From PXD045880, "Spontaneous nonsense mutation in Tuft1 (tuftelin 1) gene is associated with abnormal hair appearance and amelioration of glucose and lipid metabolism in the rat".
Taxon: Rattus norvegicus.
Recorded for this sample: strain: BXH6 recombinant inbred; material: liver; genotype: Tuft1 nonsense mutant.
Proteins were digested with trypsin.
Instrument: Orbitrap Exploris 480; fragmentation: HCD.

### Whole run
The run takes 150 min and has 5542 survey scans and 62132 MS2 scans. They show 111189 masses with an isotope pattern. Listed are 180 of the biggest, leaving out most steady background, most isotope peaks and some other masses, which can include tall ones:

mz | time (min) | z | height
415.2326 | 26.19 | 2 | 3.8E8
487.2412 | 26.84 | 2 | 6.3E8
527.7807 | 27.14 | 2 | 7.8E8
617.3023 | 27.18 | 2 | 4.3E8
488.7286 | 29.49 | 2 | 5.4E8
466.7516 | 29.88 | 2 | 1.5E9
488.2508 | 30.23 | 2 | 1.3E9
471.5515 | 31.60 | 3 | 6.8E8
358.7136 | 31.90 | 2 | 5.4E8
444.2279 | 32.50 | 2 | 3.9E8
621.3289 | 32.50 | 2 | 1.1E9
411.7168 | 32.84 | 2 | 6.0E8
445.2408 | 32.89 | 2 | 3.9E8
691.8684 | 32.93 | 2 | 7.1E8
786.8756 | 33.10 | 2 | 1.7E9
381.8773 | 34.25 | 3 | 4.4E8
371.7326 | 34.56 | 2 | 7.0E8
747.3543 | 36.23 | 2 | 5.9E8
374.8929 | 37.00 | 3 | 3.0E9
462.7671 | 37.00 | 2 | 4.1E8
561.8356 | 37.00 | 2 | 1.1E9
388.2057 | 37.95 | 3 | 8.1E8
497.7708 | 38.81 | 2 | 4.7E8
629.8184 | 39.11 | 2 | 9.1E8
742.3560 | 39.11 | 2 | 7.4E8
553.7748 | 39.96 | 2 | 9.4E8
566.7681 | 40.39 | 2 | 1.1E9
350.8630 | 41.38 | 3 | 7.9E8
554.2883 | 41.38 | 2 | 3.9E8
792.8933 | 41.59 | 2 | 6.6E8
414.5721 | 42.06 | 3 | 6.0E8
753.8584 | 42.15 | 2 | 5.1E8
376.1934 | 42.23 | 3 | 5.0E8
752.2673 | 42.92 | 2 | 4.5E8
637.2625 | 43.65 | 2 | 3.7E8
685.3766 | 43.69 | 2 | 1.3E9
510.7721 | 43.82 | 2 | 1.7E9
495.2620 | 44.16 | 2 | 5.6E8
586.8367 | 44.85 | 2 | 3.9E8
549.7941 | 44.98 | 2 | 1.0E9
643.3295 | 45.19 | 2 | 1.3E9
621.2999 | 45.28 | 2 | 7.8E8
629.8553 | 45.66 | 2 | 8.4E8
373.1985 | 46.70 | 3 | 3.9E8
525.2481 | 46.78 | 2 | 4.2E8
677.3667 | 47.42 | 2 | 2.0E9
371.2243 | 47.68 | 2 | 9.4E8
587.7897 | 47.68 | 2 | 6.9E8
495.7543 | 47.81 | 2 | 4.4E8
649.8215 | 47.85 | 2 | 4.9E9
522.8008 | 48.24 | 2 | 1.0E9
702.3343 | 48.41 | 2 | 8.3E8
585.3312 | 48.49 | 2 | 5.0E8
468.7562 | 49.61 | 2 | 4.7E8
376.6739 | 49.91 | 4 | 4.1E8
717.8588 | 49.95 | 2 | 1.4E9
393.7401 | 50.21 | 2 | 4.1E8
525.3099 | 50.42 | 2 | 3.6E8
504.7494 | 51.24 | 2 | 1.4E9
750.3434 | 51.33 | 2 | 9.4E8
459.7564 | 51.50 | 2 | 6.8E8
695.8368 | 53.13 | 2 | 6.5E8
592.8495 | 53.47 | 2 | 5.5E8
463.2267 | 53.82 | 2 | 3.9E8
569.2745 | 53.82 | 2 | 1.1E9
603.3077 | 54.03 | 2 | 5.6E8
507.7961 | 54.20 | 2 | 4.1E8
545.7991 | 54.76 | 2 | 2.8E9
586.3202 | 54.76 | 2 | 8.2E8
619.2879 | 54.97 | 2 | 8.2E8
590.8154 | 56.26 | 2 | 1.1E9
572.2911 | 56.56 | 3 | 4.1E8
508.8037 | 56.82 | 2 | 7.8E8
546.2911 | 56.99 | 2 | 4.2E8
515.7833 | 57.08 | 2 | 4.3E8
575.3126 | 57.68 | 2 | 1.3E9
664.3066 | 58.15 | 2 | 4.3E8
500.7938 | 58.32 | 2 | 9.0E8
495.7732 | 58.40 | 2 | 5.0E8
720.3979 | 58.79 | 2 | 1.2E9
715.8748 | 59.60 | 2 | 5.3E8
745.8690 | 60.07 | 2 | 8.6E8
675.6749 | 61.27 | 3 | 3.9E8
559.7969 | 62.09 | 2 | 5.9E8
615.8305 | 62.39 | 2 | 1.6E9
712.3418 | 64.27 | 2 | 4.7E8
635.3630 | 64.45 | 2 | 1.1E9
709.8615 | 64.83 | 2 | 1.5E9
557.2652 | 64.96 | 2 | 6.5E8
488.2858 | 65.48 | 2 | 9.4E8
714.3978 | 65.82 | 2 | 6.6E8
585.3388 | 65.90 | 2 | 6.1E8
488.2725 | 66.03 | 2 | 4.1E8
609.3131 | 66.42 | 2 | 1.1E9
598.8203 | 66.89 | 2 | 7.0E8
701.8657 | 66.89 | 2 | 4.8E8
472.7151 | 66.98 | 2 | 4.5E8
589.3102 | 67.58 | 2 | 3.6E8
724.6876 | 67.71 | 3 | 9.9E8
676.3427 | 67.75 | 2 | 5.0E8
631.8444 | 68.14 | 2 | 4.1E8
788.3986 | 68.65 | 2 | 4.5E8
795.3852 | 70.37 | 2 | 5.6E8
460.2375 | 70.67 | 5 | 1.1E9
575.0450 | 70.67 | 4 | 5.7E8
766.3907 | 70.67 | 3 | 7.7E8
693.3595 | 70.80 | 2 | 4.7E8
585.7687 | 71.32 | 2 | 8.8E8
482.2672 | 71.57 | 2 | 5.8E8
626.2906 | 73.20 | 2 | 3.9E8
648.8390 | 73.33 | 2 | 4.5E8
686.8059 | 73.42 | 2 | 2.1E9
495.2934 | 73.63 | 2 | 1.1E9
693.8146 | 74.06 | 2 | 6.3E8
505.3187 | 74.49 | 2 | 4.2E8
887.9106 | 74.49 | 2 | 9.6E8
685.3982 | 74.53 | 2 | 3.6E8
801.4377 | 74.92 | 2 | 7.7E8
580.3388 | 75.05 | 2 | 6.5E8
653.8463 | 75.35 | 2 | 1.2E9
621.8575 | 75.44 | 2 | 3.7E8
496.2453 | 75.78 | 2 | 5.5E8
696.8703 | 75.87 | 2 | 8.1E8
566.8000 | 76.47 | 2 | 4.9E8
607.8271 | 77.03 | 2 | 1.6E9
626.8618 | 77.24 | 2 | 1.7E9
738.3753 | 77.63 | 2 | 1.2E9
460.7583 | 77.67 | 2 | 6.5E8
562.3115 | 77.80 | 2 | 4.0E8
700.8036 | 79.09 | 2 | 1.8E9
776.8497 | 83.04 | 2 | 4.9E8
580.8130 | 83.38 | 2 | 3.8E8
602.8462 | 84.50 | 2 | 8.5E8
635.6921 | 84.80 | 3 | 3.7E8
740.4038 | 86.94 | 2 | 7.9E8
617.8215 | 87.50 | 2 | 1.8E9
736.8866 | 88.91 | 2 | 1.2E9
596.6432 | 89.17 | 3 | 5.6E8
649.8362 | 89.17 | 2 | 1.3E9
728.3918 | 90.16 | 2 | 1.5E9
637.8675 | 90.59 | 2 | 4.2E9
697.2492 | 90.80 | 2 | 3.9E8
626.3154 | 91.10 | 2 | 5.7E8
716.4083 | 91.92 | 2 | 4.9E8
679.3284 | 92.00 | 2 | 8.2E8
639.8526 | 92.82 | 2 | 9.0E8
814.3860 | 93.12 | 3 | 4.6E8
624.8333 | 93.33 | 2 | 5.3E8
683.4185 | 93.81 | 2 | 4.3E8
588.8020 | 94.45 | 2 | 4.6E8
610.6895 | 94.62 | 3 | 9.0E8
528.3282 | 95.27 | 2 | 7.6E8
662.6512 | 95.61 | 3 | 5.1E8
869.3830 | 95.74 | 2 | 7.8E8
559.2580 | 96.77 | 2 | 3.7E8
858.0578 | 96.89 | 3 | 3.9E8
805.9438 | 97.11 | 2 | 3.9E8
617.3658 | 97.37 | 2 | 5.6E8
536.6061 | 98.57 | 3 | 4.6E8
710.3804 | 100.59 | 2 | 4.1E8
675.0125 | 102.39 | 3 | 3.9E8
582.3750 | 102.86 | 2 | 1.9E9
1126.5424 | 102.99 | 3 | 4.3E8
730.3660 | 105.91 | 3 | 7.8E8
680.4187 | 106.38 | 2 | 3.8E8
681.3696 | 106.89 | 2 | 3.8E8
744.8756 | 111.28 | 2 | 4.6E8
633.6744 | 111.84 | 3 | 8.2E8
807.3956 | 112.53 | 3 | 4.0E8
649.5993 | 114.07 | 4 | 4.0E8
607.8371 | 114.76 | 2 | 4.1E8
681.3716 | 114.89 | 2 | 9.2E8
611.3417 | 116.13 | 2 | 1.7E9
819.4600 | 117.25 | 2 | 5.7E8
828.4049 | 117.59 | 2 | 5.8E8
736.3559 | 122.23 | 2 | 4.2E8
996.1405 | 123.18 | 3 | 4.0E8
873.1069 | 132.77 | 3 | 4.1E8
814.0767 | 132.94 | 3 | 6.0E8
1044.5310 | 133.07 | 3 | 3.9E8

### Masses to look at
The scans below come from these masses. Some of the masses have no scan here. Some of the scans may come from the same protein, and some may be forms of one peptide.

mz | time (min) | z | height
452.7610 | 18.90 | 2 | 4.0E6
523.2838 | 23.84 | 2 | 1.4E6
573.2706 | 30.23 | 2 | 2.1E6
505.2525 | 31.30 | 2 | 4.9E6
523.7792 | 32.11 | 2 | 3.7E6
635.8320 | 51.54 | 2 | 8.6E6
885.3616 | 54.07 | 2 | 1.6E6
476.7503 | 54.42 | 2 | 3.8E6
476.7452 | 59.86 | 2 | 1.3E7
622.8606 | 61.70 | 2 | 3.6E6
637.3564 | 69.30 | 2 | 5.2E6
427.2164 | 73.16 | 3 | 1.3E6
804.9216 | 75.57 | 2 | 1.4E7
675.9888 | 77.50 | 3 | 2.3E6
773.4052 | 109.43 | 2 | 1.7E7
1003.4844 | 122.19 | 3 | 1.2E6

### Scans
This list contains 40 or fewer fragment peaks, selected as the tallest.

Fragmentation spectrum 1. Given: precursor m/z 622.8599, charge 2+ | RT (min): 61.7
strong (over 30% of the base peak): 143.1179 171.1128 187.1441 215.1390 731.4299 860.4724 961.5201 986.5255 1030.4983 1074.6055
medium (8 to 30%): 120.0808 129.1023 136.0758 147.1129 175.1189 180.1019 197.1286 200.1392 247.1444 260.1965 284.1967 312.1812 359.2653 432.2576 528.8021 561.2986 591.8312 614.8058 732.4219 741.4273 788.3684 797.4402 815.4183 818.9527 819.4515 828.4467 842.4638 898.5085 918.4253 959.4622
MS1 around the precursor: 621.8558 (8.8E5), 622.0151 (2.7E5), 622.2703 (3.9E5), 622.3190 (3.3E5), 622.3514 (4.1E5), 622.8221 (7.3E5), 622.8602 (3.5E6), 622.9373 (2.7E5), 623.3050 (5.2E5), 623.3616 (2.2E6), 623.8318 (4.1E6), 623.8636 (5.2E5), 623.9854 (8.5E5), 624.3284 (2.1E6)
Peptide: AVLTEGTDVVIK
Confidence: 0.99
Alternatives: n/a
Protein: Isoleucine--tRNA ligase, mitochondrial (Iars2, A0A0G2K261)
What each peak is: y1 at 147.1129, y2 at 260.1965, y3 at 359.2653, y7 at 731.4299, y8 at 860.4724, y9 at 961.5201, y10 at 1074.6055, b2 at 171.1128, b3 at 284.1967, y1-H2O at 129.1023, y8-H2O at 842.4638, y10-H2O++ at 528.8021, a2 at 143.1179, int. LT-CO at 187.1441, int. LT-H2O at 197.1286, int. LT at 215.1390

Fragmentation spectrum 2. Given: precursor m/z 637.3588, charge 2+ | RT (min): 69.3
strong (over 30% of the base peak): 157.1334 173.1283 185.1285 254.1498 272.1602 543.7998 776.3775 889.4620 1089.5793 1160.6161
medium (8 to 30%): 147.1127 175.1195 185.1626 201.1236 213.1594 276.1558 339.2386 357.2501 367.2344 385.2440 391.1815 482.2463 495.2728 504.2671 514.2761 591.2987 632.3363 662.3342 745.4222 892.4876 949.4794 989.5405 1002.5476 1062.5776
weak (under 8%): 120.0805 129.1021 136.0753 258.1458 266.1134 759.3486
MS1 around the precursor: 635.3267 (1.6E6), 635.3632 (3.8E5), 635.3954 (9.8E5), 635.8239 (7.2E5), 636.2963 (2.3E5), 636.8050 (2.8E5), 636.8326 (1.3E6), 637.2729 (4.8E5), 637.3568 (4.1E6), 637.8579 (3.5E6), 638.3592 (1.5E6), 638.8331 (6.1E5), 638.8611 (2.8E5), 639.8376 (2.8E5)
Peptide: IASILNASLDEK
Confidence: 0.99
Alternatives: n/a
Protein: Receptor (chemosensory) transporter protein 4 (Rtp4, A0ABK0KWB4)
What each peak is: y1 at 147.1127, y2 at 276.1558, y3 at 391.1815, y4 at 504.2671, y5 at 591.2987, y6 at 662.3342, y7 at 776.3775, y8 at 889.4620, y9 at 1002.5476, y10 at 1089.5793, y11 at 1160.6161, b2 at 185.1285, b3 at 272.1602, b4 at 385.2440, y1-H2O at 129.1021, y2-H2O at 258.1458, y7-NH3 at 759.3486, b3-H2O at 254.1498, b4-H2O at 367.2344, a2 at 157.1334, a4 at 357.2501, int. SI-CO at 173.1283, int. SI at 201.1236
Probable co-eluting peptide: EGPPFISEAAVR/2 at m/z 636.84, with y1 at 175.1195, y6 at 632.3363, y7 at 745.4222, y8 at 892.4876, y9 at 989.5405

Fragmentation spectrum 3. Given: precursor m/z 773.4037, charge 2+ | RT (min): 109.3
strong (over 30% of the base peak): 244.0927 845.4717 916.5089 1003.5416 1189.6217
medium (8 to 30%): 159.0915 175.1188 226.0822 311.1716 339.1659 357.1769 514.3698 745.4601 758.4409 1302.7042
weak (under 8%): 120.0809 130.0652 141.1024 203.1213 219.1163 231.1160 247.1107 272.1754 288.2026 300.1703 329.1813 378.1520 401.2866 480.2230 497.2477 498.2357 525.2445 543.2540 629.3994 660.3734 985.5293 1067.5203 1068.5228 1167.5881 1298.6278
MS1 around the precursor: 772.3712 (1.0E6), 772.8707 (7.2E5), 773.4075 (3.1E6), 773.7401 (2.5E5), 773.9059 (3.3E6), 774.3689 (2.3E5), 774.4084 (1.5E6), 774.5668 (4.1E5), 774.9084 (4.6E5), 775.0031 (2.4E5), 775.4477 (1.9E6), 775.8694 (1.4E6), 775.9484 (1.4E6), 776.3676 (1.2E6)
Peptide: ENLWSASEDLLLR
Confidence: 0.99
Alternatives: n/a
Protein: IQ motif containing GTPase activating protein 2 (Iqgap2, A0A8I6AM38)
What each peak is: y1 at 175.1188, y2 at 288.2026, y3 at 401.2866, y4 at 514.3698, y5 at 629.3994, y6 at 758.4409, y7 at 845.4717, y8 at 916.5089, y9 at 1003.5416, y10 at 1189.6217, y11 at 1302.7042, b2 at 244.0927, b3 at 357.1769, b4 at 543.2540, y9-H2O at 985.5293, b2-H2O at 226.0822, b3-H2O at 339.1659, b4-H2O at 525.2445, a3 at 329.1813, int. LW-CO at 272.1754, int. LW at 300.1703, Imm-W at 159.0915

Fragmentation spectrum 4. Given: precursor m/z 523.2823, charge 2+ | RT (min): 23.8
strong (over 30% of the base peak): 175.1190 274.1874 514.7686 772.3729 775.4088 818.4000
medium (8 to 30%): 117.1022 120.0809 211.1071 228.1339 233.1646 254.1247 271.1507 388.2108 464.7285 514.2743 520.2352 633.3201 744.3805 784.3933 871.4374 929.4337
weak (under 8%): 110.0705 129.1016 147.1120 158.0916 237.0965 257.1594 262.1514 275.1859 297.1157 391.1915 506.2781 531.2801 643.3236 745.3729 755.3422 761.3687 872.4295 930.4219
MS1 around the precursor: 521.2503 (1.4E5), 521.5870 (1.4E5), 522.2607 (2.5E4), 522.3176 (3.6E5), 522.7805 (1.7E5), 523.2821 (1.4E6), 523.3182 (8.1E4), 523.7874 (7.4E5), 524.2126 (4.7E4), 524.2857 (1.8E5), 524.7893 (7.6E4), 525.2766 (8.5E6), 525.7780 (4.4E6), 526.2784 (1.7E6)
Peptide: NRPFQEVR
Confidence: 0.99
Alternatives: n/a
Protein: Receptor (chemosensory) transporter protein 4 (Rtp4, A0ABK0KWB4)
What each peak is: y1 at 175.1190, y2 at 274.1874, y6 at 775.4088, y6++ at 388.2108, b2 at 271.1507, b5 at 643.3236, b6 at 772.3729, b7 at 871.4374, y1-NH3 at 158.0916, y2-NH3 at 257.1594, b2-NH3 at 254.1247, b6-NH3 at 755.3422, a6 at 744.3805, parent-H2O++ at 514.2743, parent-NH3++ at 514.7686, Imm-F at 120.0809

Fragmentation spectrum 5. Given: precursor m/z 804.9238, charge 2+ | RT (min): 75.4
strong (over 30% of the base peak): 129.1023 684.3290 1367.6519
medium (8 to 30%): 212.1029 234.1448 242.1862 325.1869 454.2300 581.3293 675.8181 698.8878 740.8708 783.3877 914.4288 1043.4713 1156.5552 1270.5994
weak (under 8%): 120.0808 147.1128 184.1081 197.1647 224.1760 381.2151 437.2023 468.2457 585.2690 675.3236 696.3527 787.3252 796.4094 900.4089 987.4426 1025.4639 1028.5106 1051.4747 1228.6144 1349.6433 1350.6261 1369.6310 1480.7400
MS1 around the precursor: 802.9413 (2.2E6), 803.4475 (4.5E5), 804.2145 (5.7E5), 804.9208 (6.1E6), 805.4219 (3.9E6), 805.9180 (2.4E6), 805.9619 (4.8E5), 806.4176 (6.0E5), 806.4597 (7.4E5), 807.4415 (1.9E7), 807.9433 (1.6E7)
Peptide: KIPNIEMSDLSFSK
Confidence: 0.99
Alternatives: n/a
Protein: Beta-2-microglobulin (B2m, P07151)
What each peak is: y1 at 147.1128, y2 at 234.1448, y3 at 381.2151, y4 at 468.2457, y5 at 581.3293, y6 at 696.3527, y7 at 783.3877, y8 at 914.4288, y9 at 1043.4713, y10 at 1156.5552, y11 at 1270.5994, y12 at 1367.6519, y12++ at 684.3290, y13 at 1480.7400, y13++ at 740.8708, b2 at 242.1862, b9 at 1028.5106, b11 at 1228.6144, y1-H2O at 129.1023, y9-H2O at 1025.4639, y12-H2O at 1349.6433, y12-NH3 at 1350.6261, y12-H2O++ at 675.3236, y12-NH3++ at 675.8181, b2-H2O at 224.1760, parent-NH3++ at 796.4094, int. PN-CO at 184.1081, int. PN at 212.1029, int. IPN at 325.1869, int. PNIE at 454.2300, int. PNIEM at 585.2690, Imm-F at 120.0808

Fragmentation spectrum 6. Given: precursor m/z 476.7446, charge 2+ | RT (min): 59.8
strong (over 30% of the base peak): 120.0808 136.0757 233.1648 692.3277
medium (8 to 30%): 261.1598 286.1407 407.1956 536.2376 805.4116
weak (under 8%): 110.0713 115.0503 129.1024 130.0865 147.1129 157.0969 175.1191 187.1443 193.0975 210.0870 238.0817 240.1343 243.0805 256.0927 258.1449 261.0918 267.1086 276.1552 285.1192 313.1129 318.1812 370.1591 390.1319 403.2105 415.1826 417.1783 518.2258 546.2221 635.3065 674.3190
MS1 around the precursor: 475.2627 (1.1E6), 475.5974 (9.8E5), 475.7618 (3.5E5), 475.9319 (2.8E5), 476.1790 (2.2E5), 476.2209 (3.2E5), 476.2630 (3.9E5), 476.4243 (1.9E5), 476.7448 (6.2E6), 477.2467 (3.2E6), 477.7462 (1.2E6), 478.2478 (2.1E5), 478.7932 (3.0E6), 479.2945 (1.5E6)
Peptide: FLGVEMEK
Confidence: 0.99
Alternatives: n/a
Protein: IQ motif containing GTPase activating protein 2 (Iqgap2, A0A8I6AM38)
What each peak is: y1 at 147.1129, y2 at 276.1552, y3 at 407.1956, y4 at 536.2376, y5 at 635.3065, y6 at 692.3277, y7 at 805.4116, y7++ at 403.2105, b2 at 261.1598, b3 at 318.1812, y1-H2O at 129.1024, y1-NH3 at 130.0865, y2-H2O at 258.1449, y4-H2O at 518.2258, y6-H2O at 674.3190, a2 at 233.1648, int. GV at 157.0969, int. EM-H2O at 243.0805, int. EM at 261.0918, int. GVE at 286.1407, int. EME at 390.1319, int. GVEM at 417.1783, Imm-F at 120.0808

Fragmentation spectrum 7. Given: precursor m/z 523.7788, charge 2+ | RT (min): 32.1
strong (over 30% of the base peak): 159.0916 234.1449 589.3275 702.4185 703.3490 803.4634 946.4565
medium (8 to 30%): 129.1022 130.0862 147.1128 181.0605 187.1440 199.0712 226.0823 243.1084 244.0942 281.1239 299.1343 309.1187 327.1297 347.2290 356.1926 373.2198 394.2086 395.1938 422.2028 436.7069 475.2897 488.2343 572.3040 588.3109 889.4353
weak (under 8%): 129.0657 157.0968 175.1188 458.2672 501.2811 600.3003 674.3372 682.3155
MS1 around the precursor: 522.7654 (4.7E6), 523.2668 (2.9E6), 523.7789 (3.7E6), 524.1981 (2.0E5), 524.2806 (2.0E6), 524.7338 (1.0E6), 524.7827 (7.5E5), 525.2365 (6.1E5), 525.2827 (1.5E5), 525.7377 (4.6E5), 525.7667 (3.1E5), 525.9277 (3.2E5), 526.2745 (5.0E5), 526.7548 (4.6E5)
Peptide: ENTLNQLSK
Confidence: 0.99
Alternatives: n/a
Protein: IQ motif containing GTPase activating protein 2 (Iqgap2, A0A8I6AM38)
What each peak is: y1 at 147.1128, y2 at 234.1449, y3 at 347.2290, y4 at 475.2897, y5 at 589.3275, y6 at 702.4185, y7 at 803.4634, b2 at 244.0942, y1-H2O at 129.1022, y1-NH3 at 130.0862, y4-NH3 at 458.2672, y5-NH3 at 572.3040, b2-H2O at 226.0823, b3-H2O at 327.1297, b6-H2O at 682.3155, int. NQ at 243.1084, int. LNQ at 356.1926

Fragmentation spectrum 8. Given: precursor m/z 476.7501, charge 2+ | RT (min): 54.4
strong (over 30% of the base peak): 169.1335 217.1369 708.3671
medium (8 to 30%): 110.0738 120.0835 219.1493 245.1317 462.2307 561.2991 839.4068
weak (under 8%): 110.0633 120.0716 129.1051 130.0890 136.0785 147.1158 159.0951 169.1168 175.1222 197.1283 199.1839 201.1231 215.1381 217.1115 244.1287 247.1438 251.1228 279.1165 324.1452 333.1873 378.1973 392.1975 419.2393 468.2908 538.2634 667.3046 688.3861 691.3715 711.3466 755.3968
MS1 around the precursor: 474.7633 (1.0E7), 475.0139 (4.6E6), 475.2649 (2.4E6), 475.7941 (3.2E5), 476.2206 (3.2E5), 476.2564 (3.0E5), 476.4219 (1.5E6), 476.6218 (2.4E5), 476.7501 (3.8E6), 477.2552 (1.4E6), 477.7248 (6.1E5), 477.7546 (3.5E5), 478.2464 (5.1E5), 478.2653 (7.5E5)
Peptide: IMFVEASR
Confidence: 0.99
Alternatives: n/a
Protein: Lon protease homolog 2, peroxisomal (Lonp2, Q3MIB4)
What each peak is: y3 at 333.1873, y4 at 462.2307, y5 at 561.2991, y6 at 708.3671, y7 at 839.4068, b2 at 245.1317, b3 at 392.1975, a2 at 217.1369, int. FV-CO at 219.1493, int. FV at 247.1438, int. MF-CO at 251.1228, int. MF at 279.1165

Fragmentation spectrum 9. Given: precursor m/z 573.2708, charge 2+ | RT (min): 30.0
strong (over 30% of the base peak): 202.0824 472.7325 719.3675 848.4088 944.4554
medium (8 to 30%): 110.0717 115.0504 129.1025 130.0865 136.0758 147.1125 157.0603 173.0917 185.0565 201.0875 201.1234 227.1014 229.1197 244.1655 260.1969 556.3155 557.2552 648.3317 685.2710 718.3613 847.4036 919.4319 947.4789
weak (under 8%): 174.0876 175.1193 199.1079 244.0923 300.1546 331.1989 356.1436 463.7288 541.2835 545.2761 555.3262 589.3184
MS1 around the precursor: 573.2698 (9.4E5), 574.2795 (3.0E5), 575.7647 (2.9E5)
Peptide: SNPEEEAELK
Confidence: 0.99
Alternatives: n/a
Protein: BAG family molecular chaperone regulator 1 (Bag1, B0K019)
What each peak is: y1 at 147.1125, y2 at 260.1969, y5 at 589.3184, y6 at 718.3613, y7 at 847.4036, y8 at 944.4554, y8++ at 472.7325, b2 at 202.0824, y1-H2O at 129.1025, y1-NH3 at 130.0865, y8-H2O++ at 463.7288, b2-NH3 at 185.0565, a2 at 174.0876, int. EA-CO at 173.0917, int. PE-CO at 199.1079, int. EA at 201.0875, int. PE at 227.1014, int. PEE at 356.1436, int. PEEEAE at 685.2710

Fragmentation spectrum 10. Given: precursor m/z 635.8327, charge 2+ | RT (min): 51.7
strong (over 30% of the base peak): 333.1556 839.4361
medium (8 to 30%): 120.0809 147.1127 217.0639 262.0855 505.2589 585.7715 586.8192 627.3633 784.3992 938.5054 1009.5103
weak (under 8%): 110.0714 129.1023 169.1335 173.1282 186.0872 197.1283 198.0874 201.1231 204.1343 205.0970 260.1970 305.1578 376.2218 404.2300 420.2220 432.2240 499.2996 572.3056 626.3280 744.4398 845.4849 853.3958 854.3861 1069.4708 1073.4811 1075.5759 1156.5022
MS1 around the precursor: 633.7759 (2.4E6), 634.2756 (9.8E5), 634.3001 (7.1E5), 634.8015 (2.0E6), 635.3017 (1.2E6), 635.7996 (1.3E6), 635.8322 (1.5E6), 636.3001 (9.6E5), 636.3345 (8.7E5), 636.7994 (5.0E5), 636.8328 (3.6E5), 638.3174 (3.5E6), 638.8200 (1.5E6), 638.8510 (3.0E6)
Peptide: FGQVPDQPGGLR
Confidence: 0.90
Alternatives: n/a
Protein: Guanine nucleotide-exchange factor SEC12 (Preb, Q9WTV0)
What each peak is: y5 at 499.2996, y6 at 627.3633, y8 at 839.4361, y8++ at 420.2220, y9 at 938.5054, b2 at 205.0970, b3 at 333.1556, b4 at 432.2240, a3 at 305.1578, a4 at 404.2300, int. VP-CO at 169.1335, int. GQ at 186.0872, int. VP at 197.1283, Imm-F at 120.0809

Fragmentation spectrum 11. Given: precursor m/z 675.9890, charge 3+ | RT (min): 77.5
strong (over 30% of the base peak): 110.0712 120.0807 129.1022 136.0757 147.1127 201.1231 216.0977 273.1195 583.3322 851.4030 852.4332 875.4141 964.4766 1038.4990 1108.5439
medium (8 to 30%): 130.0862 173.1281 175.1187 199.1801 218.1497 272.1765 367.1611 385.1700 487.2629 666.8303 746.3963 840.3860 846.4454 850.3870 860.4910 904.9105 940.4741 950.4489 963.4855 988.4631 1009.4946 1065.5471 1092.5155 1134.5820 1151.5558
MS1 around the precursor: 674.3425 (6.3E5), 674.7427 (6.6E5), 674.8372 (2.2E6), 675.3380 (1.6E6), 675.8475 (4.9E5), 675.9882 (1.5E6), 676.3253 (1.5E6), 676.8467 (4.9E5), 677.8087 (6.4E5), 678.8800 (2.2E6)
Peptide: RQNIAYEYLC[Methylthio]HLEEAK
Confidence: 0.90
Alternatives: n/a
Protein: IQ motif containing GTPase activating protein 2 (Iqgap2, A0A8I6AM38)
What each peak is: y1 at 147.1127, y2 at 218.1497, y8 at 988.4631, b5 at 583.3322, b6 at 746.3963, b8 at 1038.4990, b13++ at 840.3860, b14++ at 904.9105, y1-H2O at 129.1022, y1-NH3 at 130.0862, y2-NH3 at 201.1231, Imm-H at 110.0712, Imm-Y at 136.0757

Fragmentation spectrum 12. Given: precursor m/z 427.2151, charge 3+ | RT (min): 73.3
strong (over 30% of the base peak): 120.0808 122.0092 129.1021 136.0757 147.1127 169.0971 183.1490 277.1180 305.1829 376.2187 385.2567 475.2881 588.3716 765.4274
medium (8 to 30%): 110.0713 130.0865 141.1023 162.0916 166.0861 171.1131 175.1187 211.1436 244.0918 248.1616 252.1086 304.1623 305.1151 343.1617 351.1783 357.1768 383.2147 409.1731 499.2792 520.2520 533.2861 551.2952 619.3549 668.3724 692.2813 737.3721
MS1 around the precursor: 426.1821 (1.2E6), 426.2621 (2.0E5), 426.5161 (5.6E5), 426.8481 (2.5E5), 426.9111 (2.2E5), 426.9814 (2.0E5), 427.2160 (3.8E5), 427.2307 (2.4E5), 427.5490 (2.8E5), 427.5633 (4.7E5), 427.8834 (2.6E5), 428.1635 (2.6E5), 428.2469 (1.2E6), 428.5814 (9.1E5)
Peptide: LGGEVSC[Methylthio]LVAGTK
Confidence: 0.90
Alternatives: n/a
Protein: Electron transfer flavoprotein subunit alpha, mitochondrial (Etfa, P13803)
What each peak is: y1 at 147.1127, y2 at 248.1616, y3 at 305.1829, y4 at 376.2187, y5 at 475.2881, y6 at 588.3716, y7 at 737.3721, b2 at 171.1131, b4 at 357.1768, b7 at 692.2813, y1-H2O at 129.1021, y1-NH3 at 130.0865, int. GGE at 244.0918, int. GGEV at 343.1617

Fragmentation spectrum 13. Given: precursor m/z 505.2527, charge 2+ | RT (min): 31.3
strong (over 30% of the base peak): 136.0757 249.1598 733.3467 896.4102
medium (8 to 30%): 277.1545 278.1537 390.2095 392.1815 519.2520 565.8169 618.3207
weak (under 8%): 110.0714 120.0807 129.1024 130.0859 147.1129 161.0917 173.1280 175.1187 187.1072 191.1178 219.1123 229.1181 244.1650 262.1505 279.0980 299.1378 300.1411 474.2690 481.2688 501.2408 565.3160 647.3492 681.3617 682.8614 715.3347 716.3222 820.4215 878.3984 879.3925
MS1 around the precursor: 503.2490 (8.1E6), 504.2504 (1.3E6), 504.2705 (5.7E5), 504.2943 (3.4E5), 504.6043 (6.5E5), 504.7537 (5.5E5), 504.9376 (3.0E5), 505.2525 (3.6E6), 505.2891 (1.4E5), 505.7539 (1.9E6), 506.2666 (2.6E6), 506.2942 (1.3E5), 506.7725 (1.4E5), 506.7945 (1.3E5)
Peptide: IYDVEQSR
Confidence: 0.99
Alternatives: n/a
Protein: IQ motif containing GTPase activating protein 2 (Iqgap2, A0A8I6AM38)
What each peak is: y1 at 175.1187, y2 at 262.1505, y3 at 390.2095, y4 at 519.2520, y5 at 618.3207, y6 at 733.3467, y7 at 896.4102, b2 at 277.1545, b3 at 392.1815, y4-H2O at 501.2408, y6-H2O at 715.3347, y6-NH3 at 716.3222, y7-H2O at 878.3984, a2 at 249.1598, int. VE at 229.1181, int. YD at 279.0980, Imm-Y at 136.0757

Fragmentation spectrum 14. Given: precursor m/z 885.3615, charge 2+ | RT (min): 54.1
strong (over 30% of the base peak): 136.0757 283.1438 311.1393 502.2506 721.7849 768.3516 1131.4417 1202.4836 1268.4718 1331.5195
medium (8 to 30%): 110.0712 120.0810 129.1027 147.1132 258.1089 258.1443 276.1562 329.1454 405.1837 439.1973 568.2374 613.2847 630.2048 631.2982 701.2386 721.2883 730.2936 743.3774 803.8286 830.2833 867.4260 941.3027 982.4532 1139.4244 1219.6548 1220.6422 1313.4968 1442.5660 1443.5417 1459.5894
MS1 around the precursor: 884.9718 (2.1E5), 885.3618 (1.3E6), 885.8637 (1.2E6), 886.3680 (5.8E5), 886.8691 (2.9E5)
Peptide: YFQEAC[Methylthio]DVHEPEEK
Confidence: 0.99
Alternatives: n/a
Protein: IQ motif containing GTPase activating protein 2 (Iqgap2, A0A8I6AM38)
What each peak is: y1 at 147.1132, y2 at 276.1562, y4 at 502.2506, y5 at 631.2982, y6 at 768.3516, y7 at 867.4260, y8 at 982.4532, y9 at 1131.4417, y10 at 1202.4836, y11 at 1331.5195, y12 at 1459.5894, y12++ at 730.2936, y13++ at 803.8286, b2 at 311.1393, b3 at 439.1973, b4 at 568.2374, b9 at 1139.4244, b10 at 1268.4718, y1-H2O at 129.1027, y2-H2O at 258.1443, y5-H2O at 613.2847, y11-H2O at 1313.4968, y12-NH3 at 1442.5660, y12-H2O++ at 721.2883, y12-NH3++ at 721.7849, a2 at 283.1438, int. QE at 258.1089, int. QEA at 329.1454, Imm-H at 110.0712, Imm-F at 120.0810, Imm-Y at 136.0757

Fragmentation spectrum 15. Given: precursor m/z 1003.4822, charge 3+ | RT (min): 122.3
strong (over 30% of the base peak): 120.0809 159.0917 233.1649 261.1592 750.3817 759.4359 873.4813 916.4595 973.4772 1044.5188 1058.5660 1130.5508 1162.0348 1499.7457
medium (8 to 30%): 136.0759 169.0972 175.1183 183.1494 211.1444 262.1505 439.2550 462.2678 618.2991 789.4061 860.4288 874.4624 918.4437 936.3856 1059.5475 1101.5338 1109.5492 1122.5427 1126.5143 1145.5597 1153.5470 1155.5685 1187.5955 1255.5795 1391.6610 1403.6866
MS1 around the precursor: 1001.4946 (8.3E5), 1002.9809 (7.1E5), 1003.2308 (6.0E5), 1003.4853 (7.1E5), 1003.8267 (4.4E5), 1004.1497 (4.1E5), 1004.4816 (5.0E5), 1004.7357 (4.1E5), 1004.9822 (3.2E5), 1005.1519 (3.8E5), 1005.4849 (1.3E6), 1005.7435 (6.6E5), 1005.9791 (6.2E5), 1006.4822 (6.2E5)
Peptide: YMNPAIVAPDGFDIIDMTAGGQINSNQR
Confidence: 0.90
Alternatives: n/a
Protein: IQ motif containing GTPase activating protein 2 (Iqgap2, A0A8I6AM38)
What each peak is: y1 at 175.1183, y5 at 618.2991, y8 at 916.4595, y9 at 973.4772, y10 at 1044.5188, y11 at 1145.5597, y13 at 1391.6610, b7 at 789.4061, b8 at 860.4288, y21-H2O++ at 1101.5338, Imm-F at 120.0809, Imm-Y at 136.0759

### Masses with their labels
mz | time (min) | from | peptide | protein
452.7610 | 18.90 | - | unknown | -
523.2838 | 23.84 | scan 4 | NRPFQEVR | Rtp4
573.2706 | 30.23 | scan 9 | SNPEEEAELK | Bag1
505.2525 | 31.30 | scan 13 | IYDVEQSR | Iqgap2
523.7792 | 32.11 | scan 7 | ENTLNQLSK | Iqgap2
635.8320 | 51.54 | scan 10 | FGQVPDQPGGLR | Preb
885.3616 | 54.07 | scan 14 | YFQEAC[Methylthio]DVHEPEEK | Iqgap2
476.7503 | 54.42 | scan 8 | IMFVEASR | Lonp2
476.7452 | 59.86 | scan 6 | FLGVEMEK | Iqgap2
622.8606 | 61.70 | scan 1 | AVLTEGTDVVIK | Iars2
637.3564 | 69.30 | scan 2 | IASILNASLDEK | Rtp4
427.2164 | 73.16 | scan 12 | LGGEVSC[Methylthio]LVAGTK | Etfa
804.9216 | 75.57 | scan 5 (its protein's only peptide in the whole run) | KIPNIEMSDLSFSK | B2m (rests on one peptide)
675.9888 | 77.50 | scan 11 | RQNIAYEYLC[Methylthio]HLEEAK | Iqgap2
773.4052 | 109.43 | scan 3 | ENLWSASEDLLLR | Iqgap2
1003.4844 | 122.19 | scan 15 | YMNPAIVAPDGFDIIDMTAGGQINSNQR | Iqgap2

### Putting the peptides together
- Scans 2 and 4: 2 peptides of Receptor (chemosensory) transporter protein 4 (Rtp4, A0ABK0KWB4). These scans cover residues 134-145 and 212-219 of its 245 residues.
- Scans 3, 6, 7, 11, 13, 14 and 15: 7 peptides of IQ motif containing GTPase activating protein 2 (Iqgap2, A0A8I6AM38). These scans cover residues 33-48, 92-99, 654-666, 1108-1135, 1178-1191, 1267-1275 and 1525-1532 of its 1575 residues.